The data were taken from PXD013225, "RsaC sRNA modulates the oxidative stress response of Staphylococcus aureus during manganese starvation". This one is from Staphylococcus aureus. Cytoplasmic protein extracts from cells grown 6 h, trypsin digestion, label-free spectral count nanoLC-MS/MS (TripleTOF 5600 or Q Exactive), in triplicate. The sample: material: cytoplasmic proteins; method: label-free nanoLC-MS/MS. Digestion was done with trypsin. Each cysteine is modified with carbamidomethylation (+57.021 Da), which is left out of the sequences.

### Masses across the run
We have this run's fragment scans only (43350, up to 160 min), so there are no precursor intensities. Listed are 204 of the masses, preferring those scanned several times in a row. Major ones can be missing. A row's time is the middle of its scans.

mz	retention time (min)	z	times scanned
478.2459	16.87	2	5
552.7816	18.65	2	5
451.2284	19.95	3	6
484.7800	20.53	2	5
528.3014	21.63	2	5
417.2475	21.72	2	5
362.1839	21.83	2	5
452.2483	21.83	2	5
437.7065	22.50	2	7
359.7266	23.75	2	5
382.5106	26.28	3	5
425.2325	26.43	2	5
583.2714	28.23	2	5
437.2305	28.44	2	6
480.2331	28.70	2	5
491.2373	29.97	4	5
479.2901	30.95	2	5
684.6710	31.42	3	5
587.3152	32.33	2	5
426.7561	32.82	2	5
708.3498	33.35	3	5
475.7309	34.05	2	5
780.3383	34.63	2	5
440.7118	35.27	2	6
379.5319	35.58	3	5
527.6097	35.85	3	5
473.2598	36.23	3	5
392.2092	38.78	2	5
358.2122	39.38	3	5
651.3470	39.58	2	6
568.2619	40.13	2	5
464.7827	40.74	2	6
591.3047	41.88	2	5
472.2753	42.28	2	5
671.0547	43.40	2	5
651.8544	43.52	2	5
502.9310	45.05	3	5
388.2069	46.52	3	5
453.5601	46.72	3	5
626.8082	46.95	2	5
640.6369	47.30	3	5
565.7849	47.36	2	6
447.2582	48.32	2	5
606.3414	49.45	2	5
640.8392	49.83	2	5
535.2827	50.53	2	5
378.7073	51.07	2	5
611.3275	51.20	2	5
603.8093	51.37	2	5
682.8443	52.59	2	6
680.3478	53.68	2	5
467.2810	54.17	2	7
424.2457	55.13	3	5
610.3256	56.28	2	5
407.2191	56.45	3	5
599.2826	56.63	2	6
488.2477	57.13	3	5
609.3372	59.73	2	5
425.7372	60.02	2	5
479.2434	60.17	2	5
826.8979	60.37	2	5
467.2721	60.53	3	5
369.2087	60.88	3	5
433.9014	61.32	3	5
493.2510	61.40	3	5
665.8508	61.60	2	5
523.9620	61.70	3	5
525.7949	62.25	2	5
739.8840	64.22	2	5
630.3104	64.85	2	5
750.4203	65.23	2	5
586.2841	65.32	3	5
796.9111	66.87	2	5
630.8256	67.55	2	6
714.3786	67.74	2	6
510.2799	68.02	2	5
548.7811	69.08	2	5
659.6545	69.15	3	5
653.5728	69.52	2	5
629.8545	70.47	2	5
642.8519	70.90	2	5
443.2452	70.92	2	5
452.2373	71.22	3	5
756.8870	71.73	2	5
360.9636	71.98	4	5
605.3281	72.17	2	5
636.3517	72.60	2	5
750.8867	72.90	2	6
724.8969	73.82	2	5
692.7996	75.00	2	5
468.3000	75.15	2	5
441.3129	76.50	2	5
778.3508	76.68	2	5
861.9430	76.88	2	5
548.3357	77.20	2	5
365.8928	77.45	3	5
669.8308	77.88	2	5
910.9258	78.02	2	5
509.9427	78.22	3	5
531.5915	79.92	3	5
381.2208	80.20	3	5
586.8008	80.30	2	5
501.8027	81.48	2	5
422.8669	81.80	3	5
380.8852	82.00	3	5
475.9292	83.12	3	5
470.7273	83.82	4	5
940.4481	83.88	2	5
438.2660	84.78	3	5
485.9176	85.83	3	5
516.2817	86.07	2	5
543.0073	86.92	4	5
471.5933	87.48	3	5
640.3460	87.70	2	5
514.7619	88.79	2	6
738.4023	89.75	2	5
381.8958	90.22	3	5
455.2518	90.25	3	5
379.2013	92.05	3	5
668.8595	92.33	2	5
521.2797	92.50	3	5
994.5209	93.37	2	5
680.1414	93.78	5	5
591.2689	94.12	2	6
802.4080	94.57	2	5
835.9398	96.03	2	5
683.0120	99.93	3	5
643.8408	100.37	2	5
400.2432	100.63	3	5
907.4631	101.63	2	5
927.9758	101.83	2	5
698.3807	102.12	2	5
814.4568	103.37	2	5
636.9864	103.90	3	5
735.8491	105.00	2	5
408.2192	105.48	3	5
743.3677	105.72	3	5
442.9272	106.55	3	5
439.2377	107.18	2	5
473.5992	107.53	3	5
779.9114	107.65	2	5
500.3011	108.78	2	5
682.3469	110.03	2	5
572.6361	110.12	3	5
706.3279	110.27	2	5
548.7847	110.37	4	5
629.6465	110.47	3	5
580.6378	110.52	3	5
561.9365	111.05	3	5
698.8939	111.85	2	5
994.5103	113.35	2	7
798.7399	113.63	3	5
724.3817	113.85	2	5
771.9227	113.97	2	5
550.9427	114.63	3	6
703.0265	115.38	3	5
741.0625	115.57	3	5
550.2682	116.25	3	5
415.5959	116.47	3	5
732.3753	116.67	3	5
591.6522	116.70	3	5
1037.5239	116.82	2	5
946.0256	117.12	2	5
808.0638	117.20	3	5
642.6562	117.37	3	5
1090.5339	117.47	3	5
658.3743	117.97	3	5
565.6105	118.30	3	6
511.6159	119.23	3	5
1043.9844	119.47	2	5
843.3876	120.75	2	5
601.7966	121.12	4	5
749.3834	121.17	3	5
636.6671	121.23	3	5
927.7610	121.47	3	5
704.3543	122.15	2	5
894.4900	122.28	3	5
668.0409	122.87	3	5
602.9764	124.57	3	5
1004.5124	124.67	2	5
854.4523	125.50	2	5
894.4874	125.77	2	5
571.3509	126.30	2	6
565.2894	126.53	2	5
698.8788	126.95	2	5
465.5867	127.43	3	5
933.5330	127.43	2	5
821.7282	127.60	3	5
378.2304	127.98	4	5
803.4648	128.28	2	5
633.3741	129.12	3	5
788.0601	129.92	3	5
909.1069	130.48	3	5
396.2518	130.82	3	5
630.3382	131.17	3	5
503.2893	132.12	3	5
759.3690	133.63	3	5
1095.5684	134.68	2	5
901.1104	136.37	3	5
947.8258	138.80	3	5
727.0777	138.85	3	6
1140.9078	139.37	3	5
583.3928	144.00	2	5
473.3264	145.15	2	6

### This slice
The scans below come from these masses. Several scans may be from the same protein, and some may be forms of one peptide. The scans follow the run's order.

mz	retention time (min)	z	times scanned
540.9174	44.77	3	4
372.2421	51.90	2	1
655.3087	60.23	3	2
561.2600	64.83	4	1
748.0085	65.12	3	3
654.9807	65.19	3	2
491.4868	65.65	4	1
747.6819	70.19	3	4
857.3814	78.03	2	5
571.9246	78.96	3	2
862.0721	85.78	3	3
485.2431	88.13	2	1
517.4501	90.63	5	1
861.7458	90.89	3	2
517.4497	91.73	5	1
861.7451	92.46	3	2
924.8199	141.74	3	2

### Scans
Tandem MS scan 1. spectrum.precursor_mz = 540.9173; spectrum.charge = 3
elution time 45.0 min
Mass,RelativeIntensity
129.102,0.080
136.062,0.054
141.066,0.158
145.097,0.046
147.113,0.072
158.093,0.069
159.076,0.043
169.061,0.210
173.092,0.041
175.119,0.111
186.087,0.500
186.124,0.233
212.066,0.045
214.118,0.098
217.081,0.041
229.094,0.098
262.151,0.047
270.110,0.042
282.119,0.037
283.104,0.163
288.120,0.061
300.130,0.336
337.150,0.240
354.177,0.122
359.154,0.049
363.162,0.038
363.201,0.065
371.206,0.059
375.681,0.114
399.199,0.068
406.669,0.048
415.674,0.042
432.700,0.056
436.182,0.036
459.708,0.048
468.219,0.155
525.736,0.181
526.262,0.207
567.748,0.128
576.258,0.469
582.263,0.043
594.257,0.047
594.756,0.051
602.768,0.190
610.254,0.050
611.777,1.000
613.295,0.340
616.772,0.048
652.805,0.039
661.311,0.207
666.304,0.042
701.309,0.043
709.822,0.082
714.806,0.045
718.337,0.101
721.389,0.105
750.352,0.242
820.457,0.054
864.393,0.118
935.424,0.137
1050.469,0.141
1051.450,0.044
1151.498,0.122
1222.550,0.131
Interpretation: ANNVATDANHSYTSR
Estimated probability: 0.99
Peaks accounted for: 175.119: y1, 262.151: y2, 363.201: y3, 526.262: y4, 613.295: y5, 750.352: y6, 375.681: y6(2+), 864.393: y7, 432.700: y7(2+), 935.424: y8, 468.219: y8(2+), 1050.469: y9, 525.736: y9(2+), 1151.498: y10, 576.258: y10(2+), 1222.550: y11, 611.777: y11(2+), 661.311: y12(2+), 718.337: y13(2+), 186.087: b2, 300.130: b3, 399.199: b4, 459.708: y8-NH3(2+), 567.748: y10-NH3(2+), 602.768: y11-H2O(2+), 652.805: y12-NH3(2+), 709.822: y13-NH3(2+), 169.061: b2-NH3, 282.119: b3-H2O, 283.104: b3-NH3, 714.806: b14-H2O(2+), 158.093: a2, 371.206: a4, 145.097: AT-CO internal, 173.092: AT internal, 186.124: NV-CO internal, 214.118: NV internal, 217.081: TD internal, 229.094: NN internal, 270.110: ATD-H2O internal, 288.120: ATD internal, 359.154: ATDA internal

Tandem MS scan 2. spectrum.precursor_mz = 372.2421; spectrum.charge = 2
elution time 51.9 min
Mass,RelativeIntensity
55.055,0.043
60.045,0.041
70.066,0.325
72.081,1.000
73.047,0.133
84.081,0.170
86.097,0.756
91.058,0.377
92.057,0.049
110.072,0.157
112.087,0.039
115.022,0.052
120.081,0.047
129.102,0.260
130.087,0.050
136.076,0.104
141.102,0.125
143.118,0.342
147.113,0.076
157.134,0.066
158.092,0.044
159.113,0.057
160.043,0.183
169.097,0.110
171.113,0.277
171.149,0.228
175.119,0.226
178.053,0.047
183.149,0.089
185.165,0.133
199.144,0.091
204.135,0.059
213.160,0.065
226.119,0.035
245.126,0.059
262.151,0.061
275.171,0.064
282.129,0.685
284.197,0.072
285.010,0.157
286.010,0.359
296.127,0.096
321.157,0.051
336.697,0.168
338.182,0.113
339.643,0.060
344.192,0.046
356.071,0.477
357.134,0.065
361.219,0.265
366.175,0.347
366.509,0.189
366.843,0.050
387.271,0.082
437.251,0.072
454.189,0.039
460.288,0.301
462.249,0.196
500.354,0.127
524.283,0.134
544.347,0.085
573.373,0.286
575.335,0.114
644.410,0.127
Interpretation: VAIVVSR
Estimated probability: 0.99
Peaks accounted for: 175.119: y1, 262.151: y2, 361.219: y3, 460.288: y4, 573.373: y5, 644.410: y6, 171.113: b2, 284.197: b3, 158.092: y1-NH3, 245.126: y2-NH3, 344.192: y3-NH3, 143.118: a2, 60.045: Imm-S, 72.081: Imm-V, 86.097: Imm-L/I, 112.087: Imm-R-NH3

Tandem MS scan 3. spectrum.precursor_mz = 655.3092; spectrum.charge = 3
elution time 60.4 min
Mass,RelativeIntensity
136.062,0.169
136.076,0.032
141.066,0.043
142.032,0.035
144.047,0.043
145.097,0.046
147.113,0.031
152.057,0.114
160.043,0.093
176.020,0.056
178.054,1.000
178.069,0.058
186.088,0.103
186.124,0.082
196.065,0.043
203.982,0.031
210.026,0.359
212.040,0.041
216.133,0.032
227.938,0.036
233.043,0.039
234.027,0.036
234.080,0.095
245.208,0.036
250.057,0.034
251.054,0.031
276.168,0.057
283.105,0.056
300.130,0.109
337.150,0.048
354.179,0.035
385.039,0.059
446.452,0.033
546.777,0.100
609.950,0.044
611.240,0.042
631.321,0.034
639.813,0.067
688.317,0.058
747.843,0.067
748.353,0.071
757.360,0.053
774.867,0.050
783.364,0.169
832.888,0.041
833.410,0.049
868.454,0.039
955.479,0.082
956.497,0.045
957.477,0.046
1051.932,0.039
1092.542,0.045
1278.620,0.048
Relative to scan 1, this peptide measures about 343.18 Da heavier. Shared peaks include that scan's b2 and b3. Shifted by that mass, divided by the ion's charge: that scan's y8 to 1278.620 (y11 here), y8(2+) to 639.813 (y11(2+) here), y10(2+) to 747.843 (y13(2+) here), y11(2+) to 783.364 (y14(2+) here), y12(2+) to 832.888 (y15(2+) here).
Interpretation: ANNVATDAN[Deamidated]HSYTSRVDK
Estimated probability: 0.98
Peaks accounted for: 147.113: y1, 868.454: y7, 955.479: y8, 1092.542: y9, 546.777: y9(2+), 1278.620: y11, 639.813: y11(2+), 747.843: y13(2+), 783.364: y14(2+), 832.888: y15(2+), 186.088: b2, 300.130: b3, 757.360: b8, 688.317: y12-H2O(2+), 283.105: b3-NH3, 136.076: Imm-Y

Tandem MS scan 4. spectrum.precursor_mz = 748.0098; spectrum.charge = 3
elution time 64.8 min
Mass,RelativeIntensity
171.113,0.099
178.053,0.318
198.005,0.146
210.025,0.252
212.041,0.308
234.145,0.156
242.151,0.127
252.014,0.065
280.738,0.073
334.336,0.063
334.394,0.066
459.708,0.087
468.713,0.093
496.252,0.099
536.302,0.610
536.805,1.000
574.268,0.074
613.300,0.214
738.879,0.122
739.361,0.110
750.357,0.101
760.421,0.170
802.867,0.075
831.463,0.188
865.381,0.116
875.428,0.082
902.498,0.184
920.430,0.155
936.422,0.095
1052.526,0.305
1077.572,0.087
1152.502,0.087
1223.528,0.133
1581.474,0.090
Interpretation: GSANYKANNVATDAN[Deamidated]HSYTSR
Estimated probability: 0.90
Peaks accounted for: 613.300: y5, 750.357: y6, 865.381: y7, 936.422: y8, 468.713: y8(2+), 1152.502: y10, 1223.528: y11, 875.428: y16(2+), 920.430: b9, 459.708: y8-H2O(2+), 802.867: y15-NH3(2+)

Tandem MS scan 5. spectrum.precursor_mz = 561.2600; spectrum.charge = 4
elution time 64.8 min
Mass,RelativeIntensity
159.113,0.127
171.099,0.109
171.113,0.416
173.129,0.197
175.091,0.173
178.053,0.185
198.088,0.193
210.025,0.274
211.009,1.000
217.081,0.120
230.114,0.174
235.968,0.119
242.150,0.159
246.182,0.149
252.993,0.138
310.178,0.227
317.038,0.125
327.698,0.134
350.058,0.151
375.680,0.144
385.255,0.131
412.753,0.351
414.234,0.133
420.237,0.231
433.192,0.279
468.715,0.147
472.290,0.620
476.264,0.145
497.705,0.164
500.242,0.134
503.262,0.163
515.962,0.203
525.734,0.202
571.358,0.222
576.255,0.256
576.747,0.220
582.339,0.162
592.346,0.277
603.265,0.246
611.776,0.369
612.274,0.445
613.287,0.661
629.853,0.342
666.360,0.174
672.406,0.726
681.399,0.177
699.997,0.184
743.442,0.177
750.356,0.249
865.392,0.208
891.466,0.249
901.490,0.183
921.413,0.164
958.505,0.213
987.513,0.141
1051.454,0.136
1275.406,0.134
The same neutral mass as scan 4, at another charge and at about the same time. The peaks in common include that scan's y5, y6, y7 and y8(2+).
Interpretation: GSANYKANNVATDAN[Deamidated]HSYTSR
Estimated probability: 0.75
Next best: GSANYKANN[Deamidated]VATDANHSYTSR (confidence 0.05); anything else (confidence 0.20)
The site of the modification is ambiguous.
Peaks accounted for (top candidate): 613.287: y5, 750.356: y6, 375.680: y6(2+), 865.392: y7, 433.192: y7(2+), 468.715: y8(2+), 1051.454: y9, 576.747: y10(2+), 612.274: y11(2+), 699.997: y19(3+), 603.265: y11-H2O(2+), 198.088: b3-H2O

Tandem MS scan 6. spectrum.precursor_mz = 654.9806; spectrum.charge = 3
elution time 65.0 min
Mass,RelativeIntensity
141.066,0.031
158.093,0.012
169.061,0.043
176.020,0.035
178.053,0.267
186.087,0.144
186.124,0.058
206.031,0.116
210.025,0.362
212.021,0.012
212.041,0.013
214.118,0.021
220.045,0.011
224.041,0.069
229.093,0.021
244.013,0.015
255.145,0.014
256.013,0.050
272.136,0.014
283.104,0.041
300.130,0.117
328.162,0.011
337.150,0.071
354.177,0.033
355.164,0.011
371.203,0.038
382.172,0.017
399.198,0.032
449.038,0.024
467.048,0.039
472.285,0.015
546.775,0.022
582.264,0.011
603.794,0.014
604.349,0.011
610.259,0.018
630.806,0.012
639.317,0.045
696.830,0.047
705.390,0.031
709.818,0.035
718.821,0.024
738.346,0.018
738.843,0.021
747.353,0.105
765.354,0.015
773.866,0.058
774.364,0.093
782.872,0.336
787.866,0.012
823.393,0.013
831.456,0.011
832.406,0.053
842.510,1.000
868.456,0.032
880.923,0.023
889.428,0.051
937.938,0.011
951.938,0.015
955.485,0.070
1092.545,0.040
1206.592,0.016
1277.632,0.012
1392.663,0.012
Against scan 3, the neutral mass is about 0.99 Da lighter. Shared peaks include scan 3's b2, b3, y7, y8, y9 and y9(2+). Moved by the same mass, divided by the ion's charge: that scan's y11 to 1277.632, y11(2+) to 639.317, y13(2+) to 747.353, y14(2+) to 782.872, y15(2+) to 832.406.
Interpretation: ANNVATDANHSYTSRVDK
Estimated probability: 0.99
Peaks accounted for: 705.390: y6, 868.456: y7, 955.485: y8, 1092.545: y9, 546.775: y9(2+), 1206.592: y10, 603.794: y10(2+), 1277.632: y11, 639.317: y11(2+), 1392.663: y12, 696.830: y12(2+), 747.353: y13(2+), 782.872: y14(2+), 832.406: y15(2+), 889.428: y16(2+), 186.087: b2, 300.130: b3, 399.198: b4, 630.806: y11-NH3(2+), 738.346: y13-H2O(2+), 738.843: y13-NH3(2+), 773.866: y14-H2O(2+), 774.364: y14-NH3(2+), 823.393: y15-H2O(2+), 880.923: y16-NH3(2+), 937.938: y17-NH3(2+), 169.061: b2-NH3, 283.104: b3-NH3, 382.172: b4-NH3, 158.093: a2, 272.136: a3, 371.203: a4, 328.162: NNV internal

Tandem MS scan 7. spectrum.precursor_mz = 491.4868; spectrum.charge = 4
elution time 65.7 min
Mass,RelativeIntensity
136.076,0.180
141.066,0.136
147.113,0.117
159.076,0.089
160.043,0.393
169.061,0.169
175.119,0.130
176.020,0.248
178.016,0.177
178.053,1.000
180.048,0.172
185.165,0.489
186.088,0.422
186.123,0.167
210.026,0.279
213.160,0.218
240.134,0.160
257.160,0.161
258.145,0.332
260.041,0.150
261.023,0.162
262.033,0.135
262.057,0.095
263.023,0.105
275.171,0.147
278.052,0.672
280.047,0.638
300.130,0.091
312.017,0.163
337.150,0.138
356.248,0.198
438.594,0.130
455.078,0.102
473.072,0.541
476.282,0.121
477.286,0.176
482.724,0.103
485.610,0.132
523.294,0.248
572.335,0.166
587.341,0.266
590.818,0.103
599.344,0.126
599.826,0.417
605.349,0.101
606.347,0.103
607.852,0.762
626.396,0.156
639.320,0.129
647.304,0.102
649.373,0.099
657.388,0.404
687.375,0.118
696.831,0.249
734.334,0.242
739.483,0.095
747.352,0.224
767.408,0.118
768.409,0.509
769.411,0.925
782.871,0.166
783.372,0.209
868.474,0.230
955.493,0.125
The same neutral mass as scan 6, in a different charge state. The peaks in common include that scan's b2, b3, y8, y11(2+), y12(2+), y13(2+) and y14(2+).
Interpretation: ANNVATDANHSYTSRVDK
Estimated probability: 0.90
Peaks accounted for: 147.113: y1, 955.493: y8, 639.320: y11(2+), 696.831: y12(2+), 747.352: y13(2+), 782.871: y14(2+), 186.088: b2, 300.130: b3, 687.375: y6-H2O, 169.061: b2-NH3, 136.076: Imm-Y, 783.372: y14(2+) M+1

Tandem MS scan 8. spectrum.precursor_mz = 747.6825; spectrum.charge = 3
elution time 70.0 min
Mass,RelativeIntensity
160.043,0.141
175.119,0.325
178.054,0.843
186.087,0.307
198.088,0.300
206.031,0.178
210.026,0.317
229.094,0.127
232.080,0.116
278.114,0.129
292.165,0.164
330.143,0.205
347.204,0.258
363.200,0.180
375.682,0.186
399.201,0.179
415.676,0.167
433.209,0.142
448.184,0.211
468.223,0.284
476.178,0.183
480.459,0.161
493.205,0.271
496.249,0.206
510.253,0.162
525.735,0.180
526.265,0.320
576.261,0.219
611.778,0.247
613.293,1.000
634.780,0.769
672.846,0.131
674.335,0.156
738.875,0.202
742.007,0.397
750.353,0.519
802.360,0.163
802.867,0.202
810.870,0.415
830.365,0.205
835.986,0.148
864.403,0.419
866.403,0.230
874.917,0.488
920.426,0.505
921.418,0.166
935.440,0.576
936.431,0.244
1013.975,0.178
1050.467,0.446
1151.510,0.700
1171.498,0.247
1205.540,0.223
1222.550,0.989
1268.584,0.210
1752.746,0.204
Against scan 4, this peptide measures about 0.98 Da lighter. Shared peaks include that scan's b9, y5 and y6. Moved by the same mass, divided by the ion's charge: that scan's y7 to 864.403, y8 to 935.440, y8(2+) to 468.223, y10 to 1151.510, y11 to 1222.550.
Interpretation: GSANYKANNVATDANHSYTSR
Estimated probability: 0.99
Peaks accounted for: 175.119: y1, 363.200: y3, 526.265: y4, 613.293: y5, 750.353: y6, 375.682: y6(2+), 864.403: y7, 935.440: y8, 468.223: y8(2+), 1050.467: y9, 525.735: y9(2+), 1151.510: y10, 576.261: y10(2+), 1222.550: y11, 611.778: y11(2+), 810.870: y15(2+), 874.917: y16(2+), 330.143: b4, 493.205: b5, 920.426: b9, 510.253: b10(2+), 1205.540: y11-NH3, 802.360: y15-NH3(2+), 866.403: y16-NH3(2+), 198.088: b3-H2O, 476.178: b5-NH3, 674.335: b7-H2O, 742.007: prec-NH3(3+), 186.087: AN internal, 229.094: NN internal, 278.114: NY internal, 292.165: YK internal, 399.201: ANNV internal, 802.867: y15-NH3(2+) M+1

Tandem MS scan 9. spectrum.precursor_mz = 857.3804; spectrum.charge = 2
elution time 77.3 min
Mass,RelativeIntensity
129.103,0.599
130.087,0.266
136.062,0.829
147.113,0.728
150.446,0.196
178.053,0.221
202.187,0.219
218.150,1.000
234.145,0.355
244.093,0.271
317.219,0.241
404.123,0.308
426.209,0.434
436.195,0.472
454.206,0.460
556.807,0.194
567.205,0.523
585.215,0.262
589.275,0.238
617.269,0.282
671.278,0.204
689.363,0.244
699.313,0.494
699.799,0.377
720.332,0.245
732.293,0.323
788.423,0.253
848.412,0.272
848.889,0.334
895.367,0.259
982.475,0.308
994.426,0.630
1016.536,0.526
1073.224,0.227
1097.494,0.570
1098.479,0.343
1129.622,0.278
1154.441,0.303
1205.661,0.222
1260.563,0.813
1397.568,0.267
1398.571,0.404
Interpretation: GATSHYDYVCNEVAK
Estimated probability: 0.99
Peaks accounted for: 147.113: y1, 218.150: y2, 317.219: y3, 720.332: y6, 982.475: y8, 1097.494: y9, 1260.563: y10, 699.313: y11(2+), 454.206: b5, 617.269: b6, 732.293: b7, 895.367: b8, 994.426: b9, 129.103: y1-H2O, 130.087: y1-NH3, 436.195: b5-H2O, 426.209: a5, 589.275: a6, 244.093: NE internal, 404.123: CNE internal

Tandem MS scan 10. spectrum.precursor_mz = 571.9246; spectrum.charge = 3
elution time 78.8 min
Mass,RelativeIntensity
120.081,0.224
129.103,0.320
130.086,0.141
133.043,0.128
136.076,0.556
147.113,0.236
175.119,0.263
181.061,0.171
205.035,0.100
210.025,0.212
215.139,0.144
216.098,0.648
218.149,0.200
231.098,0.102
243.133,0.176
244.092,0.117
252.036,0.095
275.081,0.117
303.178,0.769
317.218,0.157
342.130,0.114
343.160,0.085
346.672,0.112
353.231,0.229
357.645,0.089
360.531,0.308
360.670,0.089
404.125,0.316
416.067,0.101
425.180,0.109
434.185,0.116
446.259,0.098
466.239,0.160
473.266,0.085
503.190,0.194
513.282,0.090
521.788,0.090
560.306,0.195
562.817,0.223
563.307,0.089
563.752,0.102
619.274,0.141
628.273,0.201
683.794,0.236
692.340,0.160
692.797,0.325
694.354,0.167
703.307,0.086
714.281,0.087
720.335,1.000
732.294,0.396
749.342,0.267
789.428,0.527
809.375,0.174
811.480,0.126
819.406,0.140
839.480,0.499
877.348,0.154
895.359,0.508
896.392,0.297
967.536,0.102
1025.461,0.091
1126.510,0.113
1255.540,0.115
Same neutral mass as scan 9, in a different charge state. Shared peaks include scan 9's b7, b8, y1, y2, y3 and y6.
Interpretation: GATSHYDYVCNEVAK
Estimated probability: 0.99
Peaks accounted for: 147.113: y1, 218.149: y2, 317.218: y3, 446.259: y4, 560.306: y5, 720.335: y6, 360.670: y6(2+), 819.406: y7, 732.294: b7, 895.359: b8, 129.103: y1-H2O, 130.086: y1-NH3, 703.307: y6-NH3, 714.281: b7-H2O, 357.645: b7-H2O(2+), 877.348: b8-H2O, 343.160: NEV internal, 404.125: CNE internal, 503.190: SHYD internal, 133.043: Imm-C(cam), 136.076: Imm-Y

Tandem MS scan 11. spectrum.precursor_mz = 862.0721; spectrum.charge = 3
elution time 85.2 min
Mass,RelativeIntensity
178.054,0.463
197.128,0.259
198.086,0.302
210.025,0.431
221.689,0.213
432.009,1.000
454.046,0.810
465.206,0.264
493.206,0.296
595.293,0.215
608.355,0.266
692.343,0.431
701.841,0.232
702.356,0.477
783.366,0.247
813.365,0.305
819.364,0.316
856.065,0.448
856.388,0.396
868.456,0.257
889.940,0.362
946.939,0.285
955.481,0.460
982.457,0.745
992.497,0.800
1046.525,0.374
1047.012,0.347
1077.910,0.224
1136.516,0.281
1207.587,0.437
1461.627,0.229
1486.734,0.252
Against scan 4, this peptide measures about 342.19 Da heavier. Shifted by that mass, divided by the ion's charge: that scan's y5 to 955.481 (y8 here), y7 to 1207.587 (y10 here), y16(2+) to 1046.525 (y19(2+) here).
Interpretation: GSANYKANNVATDAN[Deamidated]HSYTSRVDK
Estimated probability: 0.75
Next best: anything else (confidence 0.25)
Peaks accounted for: 868.456: y7, 955.481: y8, 1207.587: y10, 783.366: y14(2+), 946.939: y17(2+), 982.457: y18(2+), 1046.525: y19(2+), 493.206: b5, 692.343: b7, 595.293: y10-H2O(2+), 198.086: b3-H2O, 856.065: prec-H2O(3+), 856.388: prec-NH3(3+)

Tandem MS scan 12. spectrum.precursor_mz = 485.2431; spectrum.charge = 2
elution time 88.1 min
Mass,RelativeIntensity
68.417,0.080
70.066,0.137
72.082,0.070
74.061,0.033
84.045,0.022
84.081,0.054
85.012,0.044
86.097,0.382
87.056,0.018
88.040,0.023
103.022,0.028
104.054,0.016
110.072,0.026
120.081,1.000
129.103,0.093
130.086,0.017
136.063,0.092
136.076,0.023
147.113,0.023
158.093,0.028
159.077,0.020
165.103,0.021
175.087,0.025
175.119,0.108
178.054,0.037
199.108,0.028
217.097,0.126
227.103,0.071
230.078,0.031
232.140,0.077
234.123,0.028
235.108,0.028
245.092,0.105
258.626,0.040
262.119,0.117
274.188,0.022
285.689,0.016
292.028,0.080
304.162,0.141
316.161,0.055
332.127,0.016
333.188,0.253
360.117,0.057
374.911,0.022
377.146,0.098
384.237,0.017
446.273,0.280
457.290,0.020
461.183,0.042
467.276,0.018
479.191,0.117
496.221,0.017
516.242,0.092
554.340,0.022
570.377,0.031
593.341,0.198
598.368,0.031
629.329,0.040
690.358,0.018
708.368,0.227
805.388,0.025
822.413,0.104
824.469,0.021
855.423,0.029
Interpretation: FNDFITGR
Estimated probability: 0.99
Peaks accounted for: 175.119: y1, 232.140: y2, 333.188: y3, 446.273: y4, 593.341: y5, 708.368: y6, 822.413: y7, 262.119: b2, 377.146: b3, 158.093: y1-NH3, 316.161: y3-NH3, 690.358: y6-H2O, 805.388: y7-NH3, 245.092: b2-NH3, 360.117: b3-NH3, 234.123: a2, 159.077: TG internal, 230.078: ND internal, 74.061: Imm-T, 86.097: Imm-L/I, 87.056: Imm-N, 88.040: Imm-D, 120.081: Imm-F

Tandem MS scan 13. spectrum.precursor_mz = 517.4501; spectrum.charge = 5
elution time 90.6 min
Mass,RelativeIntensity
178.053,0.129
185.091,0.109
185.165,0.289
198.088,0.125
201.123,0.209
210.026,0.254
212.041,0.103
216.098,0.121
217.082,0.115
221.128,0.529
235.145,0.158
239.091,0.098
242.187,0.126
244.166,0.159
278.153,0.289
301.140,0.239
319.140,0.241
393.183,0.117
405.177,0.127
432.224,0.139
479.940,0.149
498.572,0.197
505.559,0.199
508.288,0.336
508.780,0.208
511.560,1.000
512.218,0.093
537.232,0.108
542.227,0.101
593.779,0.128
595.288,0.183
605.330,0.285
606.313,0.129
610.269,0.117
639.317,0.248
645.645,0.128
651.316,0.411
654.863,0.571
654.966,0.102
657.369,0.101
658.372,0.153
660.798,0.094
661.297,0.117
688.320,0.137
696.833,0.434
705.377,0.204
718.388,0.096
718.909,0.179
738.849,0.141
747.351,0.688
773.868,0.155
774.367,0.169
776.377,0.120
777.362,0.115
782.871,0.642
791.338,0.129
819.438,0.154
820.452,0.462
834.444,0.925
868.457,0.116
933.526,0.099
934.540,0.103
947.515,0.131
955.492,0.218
Against scan 8, this peptide measures about 342.19 Da heavier. Shifted by that mass, divided by the ion's charge: that scan's y4 to 868.457 (y7 here), y5 to 955.492 (y8 here), y8(2+) to 639.317 (y11(2+) here), y9(2+) to 696.833 (y12(2+) here), y10(2+) to 747.351 (y13(2+) here).
Interpretation: GSANYKANNVATDANHSYTSRVDK
Estimated probability: 0.90
Peaks accounted for: 868.457: y7, 955.492: y8, 639.317: y11(2+), 696.833: y12(2+), 747.351: y13(2+), 498.572: y13(3+), 782.871: y14(2+), 216.098: b3, 595.288: y10-NH3(2+), 688.320: y12-NH3(2+), 738.849: y13-NH3(2+), 773.868: y14-H2O(2+), 774.367: y14-NH3(2+), 198.088: b3-H2O

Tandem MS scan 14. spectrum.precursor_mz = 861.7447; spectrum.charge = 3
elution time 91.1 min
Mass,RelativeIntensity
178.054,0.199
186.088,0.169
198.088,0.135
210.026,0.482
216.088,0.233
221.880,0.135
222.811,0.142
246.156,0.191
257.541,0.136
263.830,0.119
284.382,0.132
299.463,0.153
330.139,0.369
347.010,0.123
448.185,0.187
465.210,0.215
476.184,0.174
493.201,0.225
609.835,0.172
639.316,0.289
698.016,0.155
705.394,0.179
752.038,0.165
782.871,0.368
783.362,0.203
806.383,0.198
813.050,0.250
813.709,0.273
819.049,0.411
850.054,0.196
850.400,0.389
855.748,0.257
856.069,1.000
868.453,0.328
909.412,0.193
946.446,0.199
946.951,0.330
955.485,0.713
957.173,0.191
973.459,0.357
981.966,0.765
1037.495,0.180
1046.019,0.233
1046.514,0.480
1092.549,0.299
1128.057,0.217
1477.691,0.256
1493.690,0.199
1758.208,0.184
The same neutral mass as scan 13, at another charge and at about the same time. Recurring here: that scan's y7, y8, y11(2+) and y14(2+).
Interpretation: GSANYKANNVATDANHSYTSRVDK
Estimated probability: 0.99
Peaks accounted for: 705.394: y6, 868.453: y7, 955.485: y8, 1092.549: y9, 639.316: y11(2+), 1493.690: y13, 782.871: y14(2+), 946.446: y17(2+), 981.966: y18(2+), 1046.019: y19(2+), 330.139: b4, 493.201: b5, 806.383: b8, 973.459: y18-NH3(2+), 1037.495: y19-NH3(2+), 198.088: b3-H2O, 476.184: b5-NH3, 465.210: a5, 855.748: prec-H2O(3+), 856.069: prec-NH3(3+), 186.088: AN internal, 946.951: y17(2+) M+1, 1046.514: y19(2+) M+1

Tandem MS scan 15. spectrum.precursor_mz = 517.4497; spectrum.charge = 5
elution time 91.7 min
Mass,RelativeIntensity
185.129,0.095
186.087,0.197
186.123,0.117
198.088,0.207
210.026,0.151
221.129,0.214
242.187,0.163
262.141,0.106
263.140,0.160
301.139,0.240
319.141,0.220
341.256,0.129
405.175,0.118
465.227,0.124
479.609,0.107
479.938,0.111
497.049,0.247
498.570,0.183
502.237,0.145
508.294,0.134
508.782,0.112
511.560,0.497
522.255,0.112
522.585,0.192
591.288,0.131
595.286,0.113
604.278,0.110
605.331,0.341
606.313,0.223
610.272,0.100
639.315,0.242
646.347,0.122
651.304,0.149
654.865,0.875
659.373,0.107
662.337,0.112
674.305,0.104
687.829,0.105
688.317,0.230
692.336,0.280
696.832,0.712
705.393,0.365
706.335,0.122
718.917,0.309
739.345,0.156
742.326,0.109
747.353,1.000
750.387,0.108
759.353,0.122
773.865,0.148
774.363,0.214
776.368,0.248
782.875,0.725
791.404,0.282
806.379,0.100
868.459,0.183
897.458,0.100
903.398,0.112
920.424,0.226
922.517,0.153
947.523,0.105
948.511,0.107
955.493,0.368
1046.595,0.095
Same neutral mass as scan 14, at another charge. Recurring here: that scan's b8, y6, y7, y8, y11(2+) and y14(2+).
Interpretation: GSANYKANNVATDANHSYTSRVDK
Estimated probability: 0.90
Peaks accounted for: 262.141: y2, 705.393: y6, 868.459: y7, 955.493: y8, 639.315: y11(2+), 696.832: y12(2+), 747.353: y13(2+), 498.570: y13(3+), 782.875: y14(2+), 522.255: y14(3+), 692.336: b7, 806.379: b8, 920.424: b9, 595.286: y10-NH3(2+), 687.829: y12-H2O(2+), 688.317: y12-NH3(2+), 773.865: y14-H2O(2+), 774.363: y14-NH3(2+), 198.088: b3-H2O, 604.278: b6-NH3, 903.398: b9-NH3, 186.087: AN internal, 522.585: y14(3+) M+1

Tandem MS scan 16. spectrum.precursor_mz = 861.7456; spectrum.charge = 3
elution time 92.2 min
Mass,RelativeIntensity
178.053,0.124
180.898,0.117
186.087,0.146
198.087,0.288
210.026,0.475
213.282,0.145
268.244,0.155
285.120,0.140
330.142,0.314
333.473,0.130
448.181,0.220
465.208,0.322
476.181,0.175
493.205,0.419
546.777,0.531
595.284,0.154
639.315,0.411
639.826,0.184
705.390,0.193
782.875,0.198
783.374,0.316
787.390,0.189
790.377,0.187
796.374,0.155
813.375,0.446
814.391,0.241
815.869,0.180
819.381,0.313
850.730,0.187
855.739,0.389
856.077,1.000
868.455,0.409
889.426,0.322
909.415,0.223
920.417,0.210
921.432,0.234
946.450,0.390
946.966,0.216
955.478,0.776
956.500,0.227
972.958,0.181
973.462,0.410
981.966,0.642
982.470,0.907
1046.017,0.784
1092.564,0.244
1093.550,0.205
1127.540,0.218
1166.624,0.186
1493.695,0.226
The same neutral mass as scan 13, at another charge, but 2 min later. Shared peaks include scan 13's y7, y8, y11(2+) and y14(2+).
Interpretation: GSANYKANNVATDANHSYTSRVDK
Estimated probability: 0.99
Peaks accounted for: 705.390: y6, 868.455: y7, 955.478: y8, 546.777: y9(2+), 639.315: y11(2+), 1493.695: y13, 782.875: y14(2+), 889.426: y16(2+), 946.450: y17(2+), 981.966: y18(2+), 1046.017: y19(2+), 1127.540: y20(2+), 330.142: b4, 493.205: b5, 920.417: b9, 595.284: y10-NH3(2+), 972.958: y18-H2O(2+), 973.462: y18-NH3(2+), 198.087: b3-H2O, 476.181: b5-NH3, 465.208: a5, 855.739: prec-H2O(3+), 856.077: prec-NH3(3+), 186.087: AN internal, 783.374: y14(2+) M+1, 982.470: y18(2+) M+1

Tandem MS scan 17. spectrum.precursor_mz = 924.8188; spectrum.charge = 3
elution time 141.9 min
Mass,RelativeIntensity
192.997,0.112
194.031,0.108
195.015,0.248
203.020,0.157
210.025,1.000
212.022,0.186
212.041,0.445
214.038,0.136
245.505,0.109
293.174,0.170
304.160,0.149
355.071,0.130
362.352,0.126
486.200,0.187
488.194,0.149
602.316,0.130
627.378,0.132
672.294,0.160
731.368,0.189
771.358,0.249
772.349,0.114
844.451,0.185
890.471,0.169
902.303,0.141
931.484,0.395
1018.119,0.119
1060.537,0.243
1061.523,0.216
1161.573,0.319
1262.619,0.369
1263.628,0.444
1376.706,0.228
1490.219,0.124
Interpretation: VNDQTNVPVIFGILTTESIEQAVER
Estimated probability: 0.90
Peaks accounted for: 304.160: y2, 731.368: y6, 844.451: y7, 931.484: y8, 1161.573: y10, 1262.619: y11, 672.294: b6, 771.358: b7, 1263.628: y11 M+1

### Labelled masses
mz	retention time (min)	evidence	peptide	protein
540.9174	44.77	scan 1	ANNVATDANHSYTSR	SAV1739
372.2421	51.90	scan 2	VAIVVSR	ribH
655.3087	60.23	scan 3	ANNVATDAN[Deamidated]HSYTSRVDK	SAV1739
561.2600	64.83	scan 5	GSANYKANNVATDAN[Deamidated]HSYTSR (uncertain)	SAV1739, if the peptide is right
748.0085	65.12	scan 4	GSANYKANNVATDAN[Deamidated]HSYTSR	SAV1739
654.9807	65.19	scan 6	ANNVATDANHSYTSRVDK	SAV1739
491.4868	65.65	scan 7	ANNVATDANHSYTSRVDK	SAV1739
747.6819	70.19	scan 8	GSANYKANNVATDANHSYTSR	SAV1739
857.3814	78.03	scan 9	GATSHYDYVCNEVAK	ribH
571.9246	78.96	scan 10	GATSHYDYVCNEVAK	ribH
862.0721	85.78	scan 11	GSANYKANNVATDAN[Deamidated]HSYTSRVDK (uncertain)	SAV1739, if the peptide is right
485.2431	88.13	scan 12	FNDFITGR	ribH
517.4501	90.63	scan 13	GSANYKANNVATDANHSYTSRVDK	SAV1739
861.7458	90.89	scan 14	GSANYKANNVATDANHSYTSRVDK	SAV1739
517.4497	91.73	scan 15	GSANYKANNVATDANHSYTSRVDK	SAV1739
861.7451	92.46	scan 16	GSANYKANNVATDANHSYTSRVDK	SAV1739
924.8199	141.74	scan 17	VNDQTNVPVIFGILTTESIEQAVER	ribH

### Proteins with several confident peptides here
- Scans 1, 3, 4, 6, 7, 8, 13, 14, 15 and 16: 4 peptides of UPF0478 protein SAV1739 (SAV1739, Q99TC5). These scans cover residues 140-163 of its 163 residues. Scans 5 and 11 may belong here too.
- Scans 2, 9, 10, 12 and 17: 4 peptides of 6,7-dimethyl-8-ribityllumazine synthase (ribH, P0C600). These scans cover residues 14-28, 83-97 and 102-126 of its 154 residues.